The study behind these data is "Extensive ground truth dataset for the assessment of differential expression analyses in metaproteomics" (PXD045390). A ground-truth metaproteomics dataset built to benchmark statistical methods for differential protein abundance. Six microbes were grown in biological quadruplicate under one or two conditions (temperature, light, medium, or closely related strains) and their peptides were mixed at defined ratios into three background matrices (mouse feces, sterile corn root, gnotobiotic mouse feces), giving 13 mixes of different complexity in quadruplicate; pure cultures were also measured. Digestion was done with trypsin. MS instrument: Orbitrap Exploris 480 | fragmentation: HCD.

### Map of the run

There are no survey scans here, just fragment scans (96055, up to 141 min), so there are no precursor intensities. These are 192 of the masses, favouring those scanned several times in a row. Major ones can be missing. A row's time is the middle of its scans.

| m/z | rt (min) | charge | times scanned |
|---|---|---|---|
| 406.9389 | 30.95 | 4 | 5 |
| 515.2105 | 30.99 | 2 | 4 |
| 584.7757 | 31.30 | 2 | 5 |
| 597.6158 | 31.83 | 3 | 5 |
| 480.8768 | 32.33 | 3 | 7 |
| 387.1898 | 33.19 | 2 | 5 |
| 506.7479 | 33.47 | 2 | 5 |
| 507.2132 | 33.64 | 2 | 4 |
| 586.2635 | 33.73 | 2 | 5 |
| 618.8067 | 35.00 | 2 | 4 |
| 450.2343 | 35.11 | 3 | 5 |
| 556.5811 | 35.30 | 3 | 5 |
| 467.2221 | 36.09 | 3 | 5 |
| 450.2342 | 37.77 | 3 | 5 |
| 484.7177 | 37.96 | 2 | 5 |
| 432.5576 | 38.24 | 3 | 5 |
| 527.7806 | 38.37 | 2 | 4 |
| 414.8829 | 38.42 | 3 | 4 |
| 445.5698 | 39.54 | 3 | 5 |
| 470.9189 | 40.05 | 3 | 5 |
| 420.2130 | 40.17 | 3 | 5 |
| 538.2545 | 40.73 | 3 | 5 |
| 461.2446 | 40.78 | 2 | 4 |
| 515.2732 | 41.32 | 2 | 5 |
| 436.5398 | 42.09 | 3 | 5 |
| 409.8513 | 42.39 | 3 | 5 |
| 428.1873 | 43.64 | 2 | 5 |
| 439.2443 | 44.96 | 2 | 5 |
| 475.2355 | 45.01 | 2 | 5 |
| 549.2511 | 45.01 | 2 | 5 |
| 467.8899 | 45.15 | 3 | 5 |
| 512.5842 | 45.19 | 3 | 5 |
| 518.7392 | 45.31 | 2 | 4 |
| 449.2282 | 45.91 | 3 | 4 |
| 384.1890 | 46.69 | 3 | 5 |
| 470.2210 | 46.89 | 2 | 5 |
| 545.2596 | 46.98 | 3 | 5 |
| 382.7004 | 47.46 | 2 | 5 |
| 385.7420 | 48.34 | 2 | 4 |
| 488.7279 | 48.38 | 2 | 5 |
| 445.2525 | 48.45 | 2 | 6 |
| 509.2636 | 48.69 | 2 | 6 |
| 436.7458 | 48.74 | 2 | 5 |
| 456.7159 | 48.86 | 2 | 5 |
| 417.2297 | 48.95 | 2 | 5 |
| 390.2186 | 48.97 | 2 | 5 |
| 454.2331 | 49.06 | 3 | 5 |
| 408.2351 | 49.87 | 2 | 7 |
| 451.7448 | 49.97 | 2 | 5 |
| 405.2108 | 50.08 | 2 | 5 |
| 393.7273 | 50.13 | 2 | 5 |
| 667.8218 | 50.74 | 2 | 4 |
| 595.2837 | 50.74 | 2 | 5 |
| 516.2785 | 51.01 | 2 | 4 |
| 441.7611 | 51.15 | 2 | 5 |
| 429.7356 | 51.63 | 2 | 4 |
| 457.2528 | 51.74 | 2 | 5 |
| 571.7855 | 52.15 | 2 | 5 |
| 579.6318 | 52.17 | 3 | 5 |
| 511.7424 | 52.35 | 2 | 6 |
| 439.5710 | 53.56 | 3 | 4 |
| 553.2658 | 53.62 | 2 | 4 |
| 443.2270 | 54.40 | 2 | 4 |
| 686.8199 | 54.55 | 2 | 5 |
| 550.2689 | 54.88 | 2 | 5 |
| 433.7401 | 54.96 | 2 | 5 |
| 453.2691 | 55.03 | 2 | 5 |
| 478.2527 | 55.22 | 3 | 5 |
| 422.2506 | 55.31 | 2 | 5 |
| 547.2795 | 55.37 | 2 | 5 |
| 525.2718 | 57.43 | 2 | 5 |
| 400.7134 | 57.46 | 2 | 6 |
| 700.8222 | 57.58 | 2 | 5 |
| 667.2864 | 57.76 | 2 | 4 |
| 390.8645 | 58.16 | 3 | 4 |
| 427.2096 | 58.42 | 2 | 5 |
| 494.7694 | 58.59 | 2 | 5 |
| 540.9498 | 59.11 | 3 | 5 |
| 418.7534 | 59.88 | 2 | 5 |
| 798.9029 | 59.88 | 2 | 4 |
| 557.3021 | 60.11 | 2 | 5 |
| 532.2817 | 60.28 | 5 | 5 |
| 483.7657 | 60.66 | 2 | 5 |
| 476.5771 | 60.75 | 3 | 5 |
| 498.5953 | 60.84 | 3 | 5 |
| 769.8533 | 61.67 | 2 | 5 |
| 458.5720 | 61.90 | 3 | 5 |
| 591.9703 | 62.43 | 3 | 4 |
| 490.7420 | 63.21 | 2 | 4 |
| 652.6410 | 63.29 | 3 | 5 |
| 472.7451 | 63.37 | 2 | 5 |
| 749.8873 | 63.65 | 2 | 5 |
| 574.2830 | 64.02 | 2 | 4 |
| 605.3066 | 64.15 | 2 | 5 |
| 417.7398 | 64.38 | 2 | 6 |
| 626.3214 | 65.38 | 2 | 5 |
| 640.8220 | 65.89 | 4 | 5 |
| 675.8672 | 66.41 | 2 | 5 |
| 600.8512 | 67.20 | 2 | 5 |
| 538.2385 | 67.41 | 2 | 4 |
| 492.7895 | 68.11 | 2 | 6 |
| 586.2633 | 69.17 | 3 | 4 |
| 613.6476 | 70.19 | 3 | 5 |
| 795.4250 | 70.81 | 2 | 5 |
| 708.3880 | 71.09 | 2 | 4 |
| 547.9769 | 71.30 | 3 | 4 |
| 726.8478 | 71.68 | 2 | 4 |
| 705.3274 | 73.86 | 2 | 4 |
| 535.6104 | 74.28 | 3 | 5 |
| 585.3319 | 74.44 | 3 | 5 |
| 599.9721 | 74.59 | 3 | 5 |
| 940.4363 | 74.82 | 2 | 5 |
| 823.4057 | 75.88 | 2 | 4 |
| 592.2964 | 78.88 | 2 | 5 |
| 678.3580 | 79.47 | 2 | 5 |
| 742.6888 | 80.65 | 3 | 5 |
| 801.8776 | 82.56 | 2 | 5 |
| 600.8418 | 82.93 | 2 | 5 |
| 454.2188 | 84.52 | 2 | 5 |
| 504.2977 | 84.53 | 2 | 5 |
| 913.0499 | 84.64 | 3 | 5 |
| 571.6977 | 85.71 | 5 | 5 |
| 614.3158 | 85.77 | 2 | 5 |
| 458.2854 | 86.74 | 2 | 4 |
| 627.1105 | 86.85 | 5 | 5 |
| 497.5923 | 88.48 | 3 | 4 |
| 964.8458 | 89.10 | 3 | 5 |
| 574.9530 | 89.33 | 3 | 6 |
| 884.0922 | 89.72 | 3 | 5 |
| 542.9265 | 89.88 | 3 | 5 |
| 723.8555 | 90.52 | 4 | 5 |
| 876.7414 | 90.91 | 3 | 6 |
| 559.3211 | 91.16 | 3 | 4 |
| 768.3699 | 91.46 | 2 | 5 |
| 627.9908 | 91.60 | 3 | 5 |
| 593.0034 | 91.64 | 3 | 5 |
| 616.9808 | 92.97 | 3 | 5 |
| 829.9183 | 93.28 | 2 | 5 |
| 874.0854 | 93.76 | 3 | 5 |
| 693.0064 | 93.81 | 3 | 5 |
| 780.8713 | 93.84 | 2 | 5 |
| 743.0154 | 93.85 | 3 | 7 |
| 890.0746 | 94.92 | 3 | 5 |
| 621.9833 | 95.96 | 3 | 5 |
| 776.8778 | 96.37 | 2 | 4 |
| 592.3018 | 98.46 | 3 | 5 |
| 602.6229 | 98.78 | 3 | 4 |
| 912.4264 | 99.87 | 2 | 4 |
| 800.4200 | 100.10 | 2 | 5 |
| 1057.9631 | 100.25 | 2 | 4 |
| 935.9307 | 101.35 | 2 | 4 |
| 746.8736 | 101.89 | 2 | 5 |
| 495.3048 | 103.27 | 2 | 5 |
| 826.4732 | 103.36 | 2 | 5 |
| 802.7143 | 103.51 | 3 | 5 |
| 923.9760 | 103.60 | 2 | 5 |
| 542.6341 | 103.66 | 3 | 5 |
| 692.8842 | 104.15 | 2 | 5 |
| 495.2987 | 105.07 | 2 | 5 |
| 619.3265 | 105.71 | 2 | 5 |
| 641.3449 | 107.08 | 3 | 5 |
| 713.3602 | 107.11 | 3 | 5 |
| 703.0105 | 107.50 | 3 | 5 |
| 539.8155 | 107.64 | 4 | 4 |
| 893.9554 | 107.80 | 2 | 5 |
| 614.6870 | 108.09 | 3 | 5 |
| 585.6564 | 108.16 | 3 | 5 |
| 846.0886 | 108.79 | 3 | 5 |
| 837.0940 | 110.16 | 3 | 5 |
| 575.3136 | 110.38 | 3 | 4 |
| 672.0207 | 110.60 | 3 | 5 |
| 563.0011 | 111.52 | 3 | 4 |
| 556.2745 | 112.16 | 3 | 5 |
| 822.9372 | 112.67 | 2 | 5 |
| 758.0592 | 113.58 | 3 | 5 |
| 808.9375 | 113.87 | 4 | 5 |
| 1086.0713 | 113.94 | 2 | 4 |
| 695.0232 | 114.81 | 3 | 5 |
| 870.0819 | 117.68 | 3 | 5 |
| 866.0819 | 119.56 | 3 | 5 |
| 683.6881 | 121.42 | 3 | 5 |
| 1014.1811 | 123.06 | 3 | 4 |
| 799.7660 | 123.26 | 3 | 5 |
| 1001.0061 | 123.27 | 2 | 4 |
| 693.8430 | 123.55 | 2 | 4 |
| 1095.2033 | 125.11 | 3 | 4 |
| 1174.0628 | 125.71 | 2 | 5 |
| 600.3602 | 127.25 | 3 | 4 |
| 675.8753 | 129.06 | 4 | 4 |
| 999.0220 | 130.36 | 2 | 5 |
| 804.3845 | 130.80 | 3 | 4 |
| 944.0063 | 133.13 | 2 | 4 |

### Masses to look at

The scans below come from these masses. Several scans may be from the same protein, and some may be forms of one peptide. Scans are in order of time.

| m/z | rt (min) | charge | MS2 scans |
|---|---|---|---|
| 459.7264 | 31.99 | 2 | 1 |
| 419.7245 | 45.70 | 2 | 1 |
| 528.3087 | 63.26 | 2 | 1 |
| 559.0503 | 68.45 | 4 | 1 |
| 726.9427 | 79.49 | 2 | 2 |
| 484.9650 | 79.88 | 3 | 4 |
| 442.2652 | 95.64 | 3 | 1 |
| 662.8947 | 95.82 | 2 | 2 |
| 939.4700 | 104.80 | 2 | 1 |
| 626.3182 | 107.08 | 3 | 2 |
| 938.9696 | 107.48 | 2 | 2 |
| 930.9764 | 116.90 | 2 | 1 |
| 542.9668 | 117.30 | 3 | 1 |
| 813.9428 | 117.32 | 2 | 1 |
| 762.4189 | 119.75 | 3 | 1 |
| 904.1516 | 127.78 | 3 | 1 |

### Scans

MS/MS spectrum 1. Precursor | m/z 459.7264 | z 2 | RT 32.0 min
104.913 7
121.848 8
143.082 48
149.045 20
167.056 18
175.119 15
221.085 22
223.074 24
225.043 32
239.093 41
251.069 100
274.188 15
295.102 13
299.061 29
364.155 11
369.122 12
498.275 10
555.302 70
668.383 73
Assigned peaks: -
Match: no confident match

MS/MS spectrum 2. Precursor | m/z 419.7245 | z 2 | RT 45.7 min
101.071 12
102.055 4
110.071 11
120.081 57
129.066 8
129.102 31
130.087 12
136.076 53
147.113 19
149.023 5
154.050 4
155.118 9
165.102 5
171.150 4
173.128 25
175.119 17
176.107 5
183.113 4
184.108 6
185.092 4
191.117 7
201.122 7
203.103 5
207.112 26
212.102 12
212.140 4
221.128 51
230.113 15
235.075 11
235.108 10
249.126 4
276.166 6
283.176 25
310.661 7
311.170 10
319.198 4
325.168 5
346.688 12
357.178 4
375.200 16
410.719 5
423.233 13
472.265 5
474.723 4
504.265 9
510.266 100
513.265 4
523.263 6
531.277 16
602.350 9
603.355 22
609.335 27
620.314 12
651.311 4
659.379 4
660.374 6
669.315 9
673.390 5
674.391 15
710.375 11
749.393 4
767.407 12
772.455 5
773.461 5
Assigned peaks: 175.12 -> y1 +R; 276.17 -> y2 +T; 423.23 -> y3 +F; 510.27 -> y4 +S; 609.34 -> y5 +V; 710.38 -> y6 +T; 767.41 -> y7 +G; 129.07 -> b2 +AG; 230.11 -> b3 +T; 346.69 -> y6-H2O++; 749.39 -> y7-H2O; 375.20 -> y7-H2O++; 212.10 -> b3-H2O; 311.17 -> b4-H2O; 101.07 -> a2; 410.72 -> p-H2O++; 120.08 -> F immonium
Match: AGTVSFTR
Match confidence: 99%
Source protein: UTP--glucose-1-phosphate uridylyltransferase (exoN, Q1MBW3, Rhizobium johnstonii)

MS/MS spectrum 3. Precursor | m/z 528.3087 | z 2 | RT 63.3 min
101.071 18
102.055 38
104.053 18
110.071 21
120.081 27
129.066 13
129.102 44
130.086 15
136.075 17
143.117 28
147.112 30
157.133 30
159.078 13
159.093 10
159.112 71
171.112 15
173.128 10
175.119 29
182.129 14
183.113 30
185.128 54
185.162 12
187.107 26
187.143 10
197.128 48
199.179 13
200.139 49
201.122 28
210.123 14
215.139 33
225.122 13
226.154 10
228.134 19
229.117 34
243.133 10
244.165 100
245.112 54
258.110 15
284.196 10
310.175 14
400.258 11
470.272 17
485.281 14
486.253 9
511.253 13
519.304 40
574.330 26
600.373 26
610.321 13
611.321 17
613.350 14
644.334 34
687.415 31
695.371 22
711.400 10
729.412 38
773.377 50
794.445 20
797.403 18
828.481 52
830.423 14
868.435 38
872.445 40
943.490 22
Assigned peaks: 147.11 -> y1 +K; 244.17 -> y2 +P; 400.26 -> y4 +GV; 600.37 -> y6 +SL; 729.41 -> y7 +E; 828.48 -> y8 +V; 228.13 -> b2 +QV; 129.10 -> y1-H2O; 130.09 -> y1-NH3; 226.15 -> y2-H2O; 711.40 -> y7-H2O; 210.12 -> b2-H2O; 310.18 -> b3-NH3; 695.37 -> b7-H2O; 794.45 -> b8-H2O; 101.07 -> a1; 200.14 -> a2; 519.30 -> p-H2O++; 102.06 -> E immonium
Match: QVVESLGVPK
Match confidence: 99%
Source protein: Quinolinate synthase (nadA, Q1M5B8, Rhizobium johnstonii)

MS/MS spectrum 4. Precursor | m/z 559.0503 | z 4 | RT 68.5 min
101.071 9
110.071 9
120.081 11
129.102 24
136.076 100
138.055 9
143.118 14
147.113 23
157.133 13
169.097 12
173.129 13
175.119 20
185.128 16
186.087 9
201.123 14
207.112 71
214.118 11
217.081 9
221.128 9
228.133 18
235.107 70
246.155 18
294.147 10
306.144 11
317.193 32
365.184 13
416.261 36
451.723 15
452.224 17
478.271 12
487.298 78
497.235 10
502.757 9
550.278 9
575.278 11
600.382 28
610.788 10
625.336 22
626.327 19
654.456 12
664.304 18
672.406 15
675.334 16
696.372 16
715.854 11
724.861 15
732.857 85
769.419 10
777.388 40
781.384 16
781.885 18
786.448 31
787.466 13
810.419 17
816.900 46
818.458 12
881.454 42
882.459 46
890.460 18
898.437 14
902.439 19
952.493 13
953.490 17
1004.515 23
Assigned peaks: 175.12 -> y1 +R; 246.16 -> y2 +A; 317.19 -> y3 +A; 416.26 -> y4 +V; 487.30 -> y5 +A; 600.38 -> y6 +I; 732.86 -> b13++; 781.38 -> b14++ +P; 816.90 -> b15++ +A; 452.22 -> b8-H2O++; 110.07 -> H immonium; 781.89 -> b14++ M+1
Match: AALEENRHEVTVDPAIAVAAR via the M+1 peak
Match confidence: 98%
Source protein: Quinolinate synthase (nadA, Q1M5B8, Rhizobium johnstonii)

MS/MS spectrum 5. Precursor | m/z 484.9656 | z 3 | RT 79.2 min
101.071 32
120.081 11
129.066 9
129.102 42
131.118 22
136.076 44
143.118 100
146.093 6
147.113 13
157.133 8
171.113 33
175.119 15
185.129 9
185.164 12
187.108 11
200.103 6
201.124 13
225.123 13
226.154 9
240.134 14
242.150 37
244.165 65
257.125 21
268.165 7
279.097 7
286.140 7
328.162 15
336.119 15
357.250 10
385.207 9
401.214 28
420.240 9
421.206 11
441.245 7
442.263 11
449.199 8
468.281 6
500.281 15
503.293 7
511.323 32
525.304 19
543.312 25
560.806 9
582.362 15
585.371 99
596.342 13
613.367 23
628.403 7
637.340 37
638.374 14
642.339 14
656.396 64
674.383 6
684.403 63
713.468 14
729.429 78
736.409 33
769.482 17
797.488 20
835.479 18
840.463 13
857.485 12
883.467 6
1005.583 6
Assigned peaks: 147.11 -> y1 +K; 244.17 -> y2 +P; 357.25 -> y3 +L; 613.37 -> y5 +QQ; 684.40 -> y6 +A; 797.49 -> y7 +L; 442.26 -> b4; 543.31 -> b5 +T; 656.40 -> b6 +L; 769.48 -> b7 +L; 129.10 -> y1-H2O; 226.15 -> y2-H2O; 468.28 -> y4-NH3; 596.34 -> y5-NH3; 525.30 -> b5-H2O; 628.40 -> a6; 328.16 -> internal-AQQ; 441.25 -> internal-LAQQ; 101.07 -> Q immonium
Match: KAEITLLAQQLPK
Match confidence: 99%
Source protein: UTP--glucose-1-phosphate uridylyltransferase (exoN, Q1MBW3, Rhizobium johnstonii)
Looks chimeric with: AVYDGLVVHVPER (3+, m/z 485.26): 171.11 -> b2; 175.12 -> y1; 401.21 -> y3; 449.20 -> b4; 500.28 -> y4; 637.34 -> y5; 736.41 -> y6; 835.48 -> y7; 1005.58 -> y9

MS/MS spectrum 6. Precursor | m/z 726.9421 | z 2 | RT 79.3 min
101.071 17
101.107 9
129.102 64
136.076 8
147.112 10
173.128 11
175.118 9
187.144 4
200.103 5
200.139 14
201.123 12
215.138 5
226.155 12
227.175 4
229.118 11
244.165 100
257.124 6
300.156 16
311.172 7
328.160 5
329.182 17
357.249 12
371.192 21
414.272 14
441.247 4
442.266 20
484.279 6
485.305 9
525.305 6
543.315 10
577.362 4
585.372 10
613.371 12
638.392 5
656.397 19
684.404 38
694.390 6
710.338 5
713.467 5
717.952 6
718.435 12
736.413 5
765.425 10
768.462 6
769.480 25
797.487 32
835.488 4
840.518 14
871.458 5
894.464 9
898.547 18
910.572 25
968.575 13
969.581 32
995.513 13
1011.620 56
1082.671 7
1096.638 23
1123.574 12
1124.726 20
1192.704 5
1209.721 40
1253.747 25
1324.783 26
The same neutral mass as scan 5, at another charge and at about the same time. The peaks in common include scan 5's b6, b7, y1, y2, y3, y5, y6 and y7.
Assigned peaks: 147.11 -> y1 +K; 244.17 -> y2 +P; 357.25 -> y3 +L; 485.31 -> y4 +Q; 613.37 -> y5 +Q; 684.40 -> y6 +A; 797.49 -> y7 +L; 910.57 -> y8 +L; 1011.62 -> y9 +T; 1253.75 -> y11 +EI; 1324.78 -> y12 +A; 200.14 -> b2 +KA; 329.18 -> b3 +E; 442.27 -> b4 +I; 543.32 -> b5 +T; 656.40 -> b6 +L; 769.48 -> b7 +L; 840.52 -> b8 +A; 968.58 -> b9 +Q; 1096.64 -> b10 +Q; 1209.72 -> b11 +L; 129.10 -> y1-H2O; 226.16 -> y2-H2O; 311.17 -> b3-H2O; 525.31 -> b5-H2O; 638.39 -> b6-H2O; 101.11 -> a1; 414.27 -> a4; 718.44 -> p-NH3++; 187.14 -> internal-IT-CO; 200.10 -> internal-AQ; 215.14 -> internal-IT; 227.18 -> internal-LL; 257.12 -> internal-QQ; 328.16 -> internal-AQQ; 441.25 -> internal-LAQQ; 101.07 -> Q immonium
Match: KAEITLLAQQLPK
Match confidence: 99%
Source protein: UTP--glucose-1-phosphate uridylyltransferase (exoN, Q1MBW3, Rhizobium johnstonii)

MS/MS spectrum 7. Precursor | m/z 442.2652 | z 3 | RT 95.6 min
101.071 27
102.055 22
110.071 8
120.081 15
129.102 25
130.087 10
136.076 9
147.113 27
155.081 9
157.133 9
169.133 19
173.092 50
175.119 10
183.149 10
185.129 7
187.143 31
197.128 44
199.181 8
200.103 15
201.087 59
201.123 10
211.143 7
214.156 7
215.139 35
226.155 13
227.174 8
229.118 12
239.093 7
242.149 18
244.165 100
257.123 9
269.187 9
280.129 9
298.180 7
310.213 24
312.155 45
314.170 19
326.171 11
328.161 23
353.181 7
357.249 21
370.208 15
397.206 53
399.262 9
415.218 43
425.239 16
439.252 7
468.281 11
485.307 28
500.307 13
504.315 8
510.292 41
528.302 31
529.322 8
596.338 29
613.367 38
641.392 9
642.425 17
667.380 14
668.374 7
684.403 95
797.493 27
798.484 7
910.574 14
Compared with scan 6, the neutral mass is about 128.10 Da lighter. Recurring here: that scan's y1, y2, y3, y4, y5, y6, y7 and y8. Moved by the same mass: that scan's b3 to 201.09 (b2 here), b4 to 314.17 (b3 here), b5 to 415.22 (b4 here), b6 to 528.30 (b5 here), b7 to 641.39 (b6 here).
Assigned peaks: 147.11 -> y1 +K; 244.17 -> y2 +P; 357.25 -> y3 +L; 485.31 -> y4 +Q; 613.37 -> y5 +Q; 684.40 -> y6 +A; 797.49 -> y7 +L; 910.57 -> y8 +L; 201.09 -> b2 +AE; 314.17 -> b3 +I; 415.22 -> b4 +T; 528.30 -> b5 +L; 641.39 -> b6 +L; 129.10 -> y1-H2O; 130.09 -> y1-NH3; 226.16 -> y2-H2O; 468.28 -> y4-NH3; 596.34 -> y5-NH3; 667.38 -> y6-NH3; 397.21 -> b4-H2O; 510.29 -> b5-H2O; 173.09 -> a2; 500.31 -> a5; 157.13 -> internal-LA-CO; 183.15 -> internal-LP-CO; 185.13 -> internal-LA; 187.14 -> internal-IT-CO; 197.13 -> internal-IT-H2O; 199.18 -> internal-LL-CO; 200.10 -> internal-AQ; 211.14 -> internal-LP; 214.16 -> internal-QL-CO; 215.14 -> internal-IT; 227.17 -> internal-LL; 242.15 -> internal-QL; 257.12 -> internal-QQ; 328.16 -> internal-AQQ; 370.21 -> internal-QQL; 399.26 -> internal-TLLA; 101.07 -> Q immonium; 102.06 -> E immonium
Match: AEITLLAQQLPK
Match confidence: 99%
Source protein: UTP--glucose-1-phosphate uridylyltransferase (exoN, Q1MBW3, Rhizobium johnstonii)

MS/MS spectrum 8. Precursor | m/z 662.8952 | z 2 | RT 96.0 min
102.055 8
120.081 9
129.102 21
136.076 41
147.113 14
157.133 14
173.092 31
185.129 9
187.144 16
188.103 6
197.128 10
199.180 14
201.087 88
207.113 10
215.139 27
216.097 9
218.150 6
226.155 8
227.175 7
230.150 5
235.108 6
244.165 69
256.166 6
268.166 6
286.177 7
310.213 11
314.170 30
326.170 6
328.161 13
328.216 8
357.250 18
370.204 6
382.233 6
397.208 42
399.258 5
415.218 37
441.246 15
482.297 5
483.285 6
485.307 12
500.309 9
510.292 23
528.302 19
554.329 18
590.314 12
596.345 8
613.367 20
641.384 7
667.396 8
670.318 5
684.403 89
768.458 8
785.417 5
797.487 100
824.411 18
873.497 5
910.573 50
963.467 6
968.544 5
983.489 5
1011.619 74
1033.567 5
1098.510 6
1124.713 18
The same neutral mass as scan 7, in a different charge state and at about the same time. Recurring here: that scan's y1, y2, y3, y4, y5, y6, y7 and y8.
Assigned peaks: 147.11 -> y1 +K; 244.17 -> y2 +P; 357.25 -> y3 +L; 485.31 -> y4 +Q; 613.37 -> y5 +Q; 684.40 -> y6 +A; 797.49 -> y7 +L; 910.57 -> y8 +L; 1011.62 -> y9 +T; 1124.71 -> y10 +I; 201.09 -> b2 +AE; 314.17 -> b3 +I; 415.22 -> b4 +T; 528.30 -> b5 +L; 641.38 -> b6 +L; 968.54 -> b9 +AQQ; 129.10 -> y1-H2O; 226.16 -> y2-H2O; 596.35 -> y5-NH3; 397.21 -> b4-H2O; 510.29 -> b5-H2O; 173.09 -> a2; 286.18 -> a3; 500.31 -> a5; 157.13 -> internal-LA-CO; 185.13 -> internal-LA; 187.14 -> internal-IT-CO; 197.13 -> internal-IT-H2O; 199.18 -> internal-LL-CO; 215.14 -> internal-IT; 227.18 -> internal-LL; 328.16 -> internal-AQQ; 399.26 -> internal-TLLA; 441.25 -> internal-LAQQ; 102.06 -> E immonium
Match: AEITLLAQQLPK
Match confidence: 99%
Source protein: UTP--glucose-1-phosphate uridylyltransferase (exoN, Q1MBW3, Rhizobium johnstonii)

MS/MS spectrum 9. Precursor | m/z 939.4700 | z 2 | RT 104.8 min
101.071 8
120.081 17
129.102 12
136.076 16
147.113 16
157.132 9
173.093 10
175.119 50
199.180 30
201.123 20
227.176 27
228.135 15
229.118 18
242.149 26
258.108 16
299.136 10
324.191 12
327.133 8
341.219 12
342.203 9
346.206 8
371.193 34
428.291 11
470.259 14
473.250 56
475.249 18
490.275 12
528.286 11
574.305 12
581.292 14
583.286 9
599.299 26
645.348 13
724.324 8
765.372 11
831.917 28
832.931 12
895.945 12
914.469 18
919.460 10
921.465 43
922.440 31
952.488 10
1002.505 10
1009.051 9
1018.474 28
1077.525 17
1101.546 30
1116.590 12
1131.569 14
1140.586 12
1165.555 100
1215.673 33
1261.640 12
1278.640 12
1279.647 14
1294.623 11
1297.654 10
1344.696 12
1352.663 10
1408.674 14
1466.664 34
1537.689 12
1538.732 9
Assigned peaks: 147.11 -> y1 +K; 346.21 -> y3 +AQ; 475.25 -> y4 +E; 645.35 -> y6 +AV; 921.47 -> y8 +EF; 1165.56 -> y10 +PM[+15.9949]; 583.29 -> y10++; 1278.64 -> y11 +L; 229.12 -> b2 +EV; 342.20 -> b3 +L; 470.26 -> b4 +Q; 599.30 -> b5 +E; 129.10 -> y1-H2O; 324.19 -> b3-H2O; 581.29 -> b5-H2O; 201.12 -> a2; 341.22 -> internal-VLQ; 371.19 -> internal-LQE; 101.07 -> Q immonium; 120.08 -> F immonium; 1279.65 -> y11 M+1
Match: EVLQELPM[+15.9949]EFAVEAQK via the M+1 peak
Match confidence: 99%
Source protein: Iron-sulfur cluster formation subunit protein (sufB, Q1MG53, Rhizobium johnstonii)

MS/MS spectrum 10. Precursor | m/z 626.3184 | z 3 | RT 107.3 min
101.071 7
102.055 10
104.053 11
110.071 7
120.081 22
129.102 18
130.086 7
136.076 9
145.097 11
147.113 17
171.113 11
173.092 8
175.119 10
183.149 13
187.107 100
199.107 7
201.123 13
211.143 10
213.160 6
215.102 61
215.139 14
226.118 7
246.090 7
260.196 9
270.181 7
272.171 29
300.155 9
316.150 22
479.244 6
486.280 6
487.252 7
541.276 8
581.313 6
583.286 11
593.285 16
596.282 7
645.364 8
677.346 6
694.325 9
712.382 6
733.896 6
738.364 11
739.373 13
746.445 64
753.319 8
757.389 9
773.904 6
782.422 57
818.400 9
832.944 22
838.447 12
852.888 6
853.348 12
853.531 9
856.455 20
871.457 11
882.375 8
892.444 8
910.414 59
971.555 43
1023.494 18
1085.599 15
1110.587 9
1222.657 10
Assigned peaks: 147.11 -> y1 +K; 645.36 -> y6; 583.29 -> y10++; 712.38 -> b6; 129.10 -> y1-H2O; 130.09 -> y1-NH3; 102.06 -> a1; 201.12 -> a2; 101.07 -> Q immonium; 104.05 -> M immonium; 120.08 -> F immonium
Match: EVLQELPM[+15.9949]EFAVEAQK
Match confidence: 55%
Lower-ranked matches: TVTVERAETEDGRDGIK via the M+1 peak 15%
Different peptides fit this precursor.
Source protein: Iron-sulfur cluster formation subunit protein (sufB, Q1MG53, Rhizobium johnstonii), if the peptide is right
Looks chimeric with: DVTPLMHNPQPFEILK (3+, m/z 627.00): 215.10 -> b2; 260.20 -> y2; 316.15 -> b3; 746.45 -> y6; 971.56 -> y8; 1085.60 -> y9; 1222.66 -> y10

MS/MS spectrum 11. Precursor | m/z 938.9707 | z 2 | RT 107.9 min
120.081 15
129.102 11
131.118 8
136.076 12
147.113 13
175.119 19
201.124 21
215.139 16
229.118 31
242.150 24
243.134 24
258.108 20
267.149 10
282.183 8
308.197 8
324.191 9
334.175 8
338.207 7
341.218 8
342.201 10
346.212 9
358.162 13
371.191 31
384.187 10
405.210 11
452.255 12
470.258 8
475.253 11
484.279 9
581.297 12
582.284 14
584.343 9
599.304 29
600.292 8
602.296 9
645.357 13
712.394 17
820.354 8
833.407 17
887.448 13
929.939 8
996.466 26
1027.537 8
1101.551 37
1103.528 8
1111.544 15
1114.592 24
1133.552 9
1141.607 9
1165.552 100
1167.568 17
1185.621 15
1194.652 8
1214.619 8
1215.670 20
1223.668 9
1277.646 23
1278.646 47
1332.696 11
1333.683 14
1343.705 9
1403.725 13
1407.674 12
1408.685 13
Assigned peaks: 147.11 -> y1 +K; 346.21 -> y3 +AQ; 475.25 -> y4 +E; 645.36 -> y6 +AV; 1165.55 -> y10; 1278.65 -> y11 +L; 1407.67 -> y12 +E; 229.12 -> b2 +EV; 342.20 -> b3 +L; 470.26 -> b4 +Q; 599.30 -> b5 +E; 712.39 -> b6 +L; 129.10 -> y1-H2O; 1101.55 -> y10-CH4SO; 324.19 -> b3-H2O; 452.26 -> b4-H2O; 581.30 -> b5-H2O; 582.28 -> b5-NH3; 201.12 -> a2; 341.22 -> internal-VLQ; 371.19 -> internal-LQE; 484.28 -> internal-LQEL; 120.08 -> F immonium; 1408.69 -> y12 M+1
Match: EVLQELPM[+15.9949]EFAVEAQK
Match confidence: 99%
Source protein: Iron-sulfur cluster formation subunit protein (sufB, Q1MG53, Rhizobium johnstonii)

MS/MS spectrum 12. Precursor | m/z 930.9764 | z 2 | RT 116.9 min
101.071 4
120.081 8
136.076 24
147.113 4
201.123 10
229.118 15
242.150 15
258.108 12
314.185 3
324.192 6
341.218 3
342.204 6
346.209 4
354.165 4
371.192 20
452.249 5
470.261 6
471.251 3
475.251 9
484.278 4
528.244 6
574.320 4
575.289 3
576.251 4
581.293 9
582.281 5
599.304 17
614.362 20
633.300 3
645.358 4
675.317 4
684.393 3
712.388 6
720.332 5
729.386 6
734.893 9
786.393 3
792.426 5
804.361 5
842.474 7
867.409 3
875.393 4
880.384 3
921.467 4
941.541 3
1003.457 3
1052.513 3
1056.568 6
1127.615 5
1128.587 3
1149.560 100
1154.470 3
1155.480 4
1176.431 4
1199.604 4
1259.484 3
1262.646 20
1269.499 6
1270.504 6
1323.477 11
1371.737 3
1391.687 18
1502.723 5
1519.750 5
Relative to scan 11, the neutral mass is about 15.99 Da lighter. Shared peaks include scan 11's b3, b4, b5, b6, y1, y3, y4 and y6. Shifted by that mass: scan 11's y10 to 1149.56, y11 to 1262.65, y12 to 1391.69.
Assigned peaks: 147.11 -> y1 +K; 346.21 -> y3 +AQ; 475.25 -> y4 +E; 574.32 -> y5 +V; 645.36 -> y6 +A; 792.43 -> y7 +F; 921.47 -> y8 +E; 1052.51 -> y9 +M; 1149.56 -> y10 +P; 575.29 -> y10++; 1262.65 -> y11 +L; 1391.69 -> y12 +E; 1519.75 -> y13 +Q; 229.12 -> b2 +EV; 342.20 -> b3 +L; 470.26 -> b4 +Q; 599.30 -> b5 +E; 712.39 -> b6 +L; 1502.72 -> y13-NH3; 324.19 -> b3-H2O; 452.25 -> b4-H2O; 581.29 -> b5-H2O; 582.28 -> b5-NH3; 201.12 -> a2; 684.39 -> a6; 242.15 -> internal-LQ; 258.11 -> internal-QE; 341.22 -> internal-VLQ; 371.19 -> internal-LQE; 484.28 -> internal-LQEL; 576.25 -> internal-PMEFA; 675.32 -> internal-PMEFAV; 101.07 -> Q immonium; 120.08 -> F immonium
Match: EVLQELPMEFAVEAQK
Match confidence: 99%
Source protein: Iron-sulfur cluster formation subunit protein (sufB, Q1MG53, Rhizobium johnstonii)
Looks chimeric with: FDGDTDTHASEM[+15.9949]PPFADVLDPLQTR (3+, m/z 931.08): 614.36 -> y5; 729.39 -> y6; 842.47 -> y7; 941.54 -> y8; 1056.57 -> y9; 1323.48 -> b12

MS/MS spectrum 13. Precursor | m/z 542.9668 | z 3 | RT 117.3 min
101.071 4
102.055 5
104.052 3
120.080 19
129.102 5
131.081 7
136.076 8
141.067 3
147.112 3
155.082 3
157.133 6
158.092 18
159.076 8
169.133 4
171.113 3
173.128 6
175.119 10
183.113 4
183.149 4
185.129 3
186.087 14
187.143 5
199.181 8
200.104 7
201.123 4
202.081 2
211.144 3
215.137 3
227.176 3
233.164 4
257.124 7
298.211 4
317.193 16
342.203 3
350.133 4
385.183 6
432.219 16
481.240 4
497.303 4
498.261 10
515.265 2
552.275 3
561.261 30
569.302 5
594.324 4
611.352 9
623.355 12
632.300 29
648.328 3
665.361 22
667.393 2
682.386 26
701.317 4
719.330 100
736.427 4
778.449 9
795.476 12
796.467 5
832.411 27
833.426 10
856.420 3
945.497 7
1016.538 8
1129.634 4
Assigned peaks: 175.12 -> y1 +R; 317.19 -> y3 +AA; 432.22 -> y4 +D; 561.26 -> y5 +E; 632.30 -> y6 +A; 719.33 -> y7 +S; 832.41 -> y8 +I; 945.50 -> y9 +L; 1016.54 -> y10 +A; 186.09 -> b2 +NA; 257.12 -> b3 +A; 385.18 -> b4 +Q; 498.26 -> b5 +I; 611.35 -> b6 +L; 682.39 -> b7 +A; 795.48 -> b8 +L; 701.32 -> y7-H2O; 481.24 -> b5-NH3; 594.32 -> b6-NH3; 665.36 -> b7-NH3; 778.45 -> b8-NH3; 158.09 -> a2; 131.08 -> internal-SA-CO; 141.07 -> internal-SA-H2O; 157.13 -> internal-LA-CO; 159.08 -> internal-SA; 173.13 -> internal-IS-CO; 183.11 -> internal-IS-H2O; 185.13 -> internal-LA; 199.18 -> internal-IL-CO; 200.10 -> internal-AQ; 201.12 -> internal-IS; 227.18 -> internal-IL; 298.21 -> internal-ILA; 101.07 -> Q immonium; 102.06 -> E immonium
Match: NAAQILALISAEDAAR
Match confidence: 99%
Source protein: Magnesium transporter MgtE (RL1461, Q1MJA4, Rhizobium johnstonii)

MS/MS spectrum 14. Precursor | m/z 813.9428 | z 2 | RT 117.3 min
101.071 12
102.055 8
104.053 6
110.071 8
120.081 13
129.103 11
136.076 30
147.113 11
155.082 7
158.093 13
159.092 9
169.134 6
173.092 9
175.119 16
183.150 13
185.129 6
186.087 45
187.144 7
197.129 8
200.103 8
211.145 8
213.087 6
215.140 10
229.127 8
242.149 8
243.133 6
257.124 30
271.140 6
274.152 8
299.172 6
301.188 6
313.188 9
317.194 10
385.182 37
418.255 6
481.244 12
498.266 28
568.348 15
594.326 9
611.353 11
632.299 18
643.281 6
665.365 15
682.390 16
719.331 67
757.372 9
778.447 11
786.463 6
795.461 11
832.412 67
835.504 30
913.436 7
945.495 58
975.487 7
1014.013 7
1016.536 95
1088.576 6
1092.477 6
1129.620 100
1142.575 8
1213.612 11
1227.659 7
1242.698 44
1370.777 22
Same neutral mass as scan 13, at another charge and at about the same time. Shared peaks include that scan's b8, y1, y3, y6, y7, y8, y9 and y10.
Assigned peaks: 175.12 -> y1 +R; 317.19 -> y3 +AA; 632.30 -> y6 +AED; 719.33 -> y7 +S; 832.41 -> y8 +I; 945.50 -> y9 +L; 1016.54 -> y10 +A; 1129.62 -> y11 +L; 1242.70 -> y12 +I; 1370.78 -> y13 +Q; 186.09 -> b2 +NA; 257.12 -> b3 +A; 385.18 -> b4 +Q; 498.27 -> b5 +I; 611.35 -> b6 +L; 682.39 -> b7 +A; 795.46 -> b8 +L; 481.24 -> b5-NH3; 594.33 -> b6-NH3; 665.37 -> b7-NH3; 778.45 -> b8-NH3; 158.09 -> a2; 229.13 -> a3; 185.13 -> internal-LA; 200.10 -> internal-AQ; 242.15 -> internal-QI; 271.14 -> internal-AAQ; 313.19 -> internal-AQI; 101.07 -> Q immonium; 102.06 -> E immonium
Match: NAAQILALISAEDAAR
Match confidence: 99%
Source protein: Magnesium transporter MgtE (RL1461, Q1MJA4, Rhizobium johnstonii)

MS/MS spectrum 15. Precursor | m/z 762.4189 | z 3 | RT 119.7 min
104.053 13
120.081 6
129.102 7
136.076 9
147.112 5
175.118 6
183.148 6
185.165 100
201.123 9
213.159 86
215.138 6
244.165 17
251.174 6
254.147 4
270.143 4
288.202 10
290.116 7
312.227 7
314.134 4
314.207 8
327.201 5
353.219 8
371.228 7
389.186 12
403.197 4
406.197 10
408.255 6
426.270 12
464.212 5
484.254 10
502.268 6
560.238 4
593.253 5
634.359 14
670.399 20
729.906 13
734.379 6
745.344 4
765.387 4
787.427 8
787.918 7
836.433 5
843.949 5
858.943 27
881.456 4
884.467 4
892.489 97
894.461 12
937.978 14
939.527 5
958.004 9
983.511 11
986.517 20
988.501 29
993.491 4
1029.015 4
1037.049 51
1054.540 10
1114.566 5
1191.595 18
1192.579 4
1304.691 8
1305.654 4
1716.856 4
Assigned peaks: 175.12 -> y1 +R; 288.20 -> y2 +L; 670.40 -> y5 +RPE; 729.91 -> y12++; 787.43 -> y13++ +D; 892.49 -> y15++ +PL; 958.00 -> y16++ +M; 986.52 -> y17++ +G; 1037.05 -> y18++ +T; 213.16 -> b2 +VL; 314.21 -> b3 +T; 371.23 -> b4 +G; 502.27 -> b5 +M; 353.22 -> b4-H2O; 484.25 -> b5-H2O; 185.17 -> a2; 215.14 -> internal-LT; 290.12 -> internal-TGM; 327.20 -> internal-VNI; 403.20 -> internal-LTGM; 104.05 -> M immonium; 136.08 -> Y immonium
Match: VLTGMPLDYAVNILDRPELR
Match confidence: 99%
Source protein: Magnesium transporter MgtE (RL1461, Q1MJA4, Rhizobium johnstonii)

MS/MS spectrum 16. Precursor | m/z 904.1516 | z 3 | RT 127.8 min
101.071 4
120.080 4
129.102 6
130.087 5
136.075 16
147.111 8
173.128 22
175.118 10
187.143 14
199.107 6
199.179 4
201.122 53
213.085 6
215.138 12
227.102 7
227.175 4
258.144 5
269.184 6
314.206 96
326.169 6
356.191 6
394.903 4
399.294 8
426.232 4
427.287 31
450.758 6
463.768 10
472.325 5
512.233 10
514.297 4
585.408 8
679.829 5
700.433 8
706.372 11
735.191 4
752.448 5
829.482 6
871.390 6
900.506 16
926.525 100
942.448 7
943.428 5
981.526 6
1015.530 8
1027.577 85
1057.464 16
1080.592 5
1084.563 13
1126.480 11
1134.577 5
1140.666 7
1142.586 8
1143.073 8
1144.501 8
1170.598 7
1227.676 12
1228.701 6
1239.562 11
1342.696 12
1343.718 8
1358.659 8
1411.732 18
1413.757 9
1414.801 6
Assigned peaks: 175.12 -> y1 +R; 472.33 -> y4 +ALL; 585.41 -> y5 +I; 700.43 -> y6 +D; 829.48 -> y7 +E; 926.53 -> y8 +P; 463.77 -> y8++; 1027.58 -> y9 +T; 514.30 -> y9++; 1140.67 -> y10 +I; 1227.68 -> y11 +S; 1342.70 -> y12 +D; 1413.76 -> y13 +A; 1142.59 -> y22++; 201.12 -> b2 +TV; 314.21 -> b3 +L; 427.29 -> b4 +I; 752.45 -> b7 +PDL; 173.13 -> a2; 399.29 -> a4; 187.14 -> internal-IT-CO; 199.11 -> internal-TP; 199.18 -> internal-LI-CO; 213.09 -> internal-PD; 215.14 -> internal-IT; 227.10 -> internal-PE; 227.18 -> internal-LI; 326.17 -> internal-IPD
Match: TVLIPDLGAGC[+57.0215]SLADSITPEDIALLR
Match confidence: 99%
Source protein: Quinolinate synthase (nadA, Q1M5B8, Rhizobium johnstonii)

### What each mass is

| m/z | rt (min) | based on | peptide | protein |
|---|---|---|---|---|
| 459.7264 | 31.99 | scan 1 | unknown | - |
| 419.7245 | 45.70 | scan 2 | AGTVSFTR | exoN |
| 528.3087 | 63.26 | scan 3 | QVVESLGVPK | nadA |
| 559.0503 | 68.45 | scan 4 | AALEENRHEVTVDPAIAVAAR via the M+1 peak | nadA |
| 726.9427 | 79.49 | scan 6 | KAEITLLAQQLPK | exoN |
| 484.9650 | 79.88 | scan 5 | KAEITLLAQQLPK | exoN |
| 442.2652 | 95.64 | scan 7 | AEITLLAQQLPK | exoN |
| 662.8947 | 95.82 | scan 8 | AEITLLAQQLPK | exoN |
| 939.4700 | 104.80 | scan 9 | EVLQELPM[+15.9949]EFAVEAQK via the M+1 peak | sufB |
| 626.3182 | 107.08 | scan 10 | EVLQELPM[+15.9949]EFAVEAQK (uncertain) | sufB, if the peptide is right |
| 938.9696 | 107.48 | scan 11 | EVLQELPM[+15.9949]EFAVEAQK | sufB |
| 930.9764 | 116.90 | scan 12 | EVLQELPMEFAVEAQK | sufB |
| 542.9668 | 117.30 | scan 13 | NAAQILALISAEDAAR | Magnesium transporter MgtE (Q1MJA4) |
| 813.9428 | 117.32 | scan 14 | NAAQILALISAEDAAR | Magnesium transporter MgtE (Q1MJA4) |
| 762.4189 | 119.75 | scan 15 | VLTGMPLDYAVNILDRPELR | Magnesium transporter MgtE (Q1MJA4) |
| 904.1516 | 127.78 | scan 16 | TVLIPDLGAGC[+57.0215]SLADSITPEDIALLR | nadA |

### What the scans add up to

- Scans 2, 5, 6, 7 and 8: 3 peptides of UTP--glucose-1-phosphate uridylyltransferase (exoN, Q1MBW3, Rhizobium johnstonii). These scans cover residues 87-107 of its 295 residues.
- Scans 3, 4 and 16: 3 peptides of Quinolinate synthase (nadA, Q1M5B8, Rhizobium johnstonii). These scans cover residues 100-125, 158-167 and 294-314 of its 323 residues.
- Scans 13, 14 and 15: 2 peptides of Magnesium transporter MgtE (RL1461, Q1MJA4, Rhizobium johnstonii). These scans cover residues 44-79 of its 457 residues.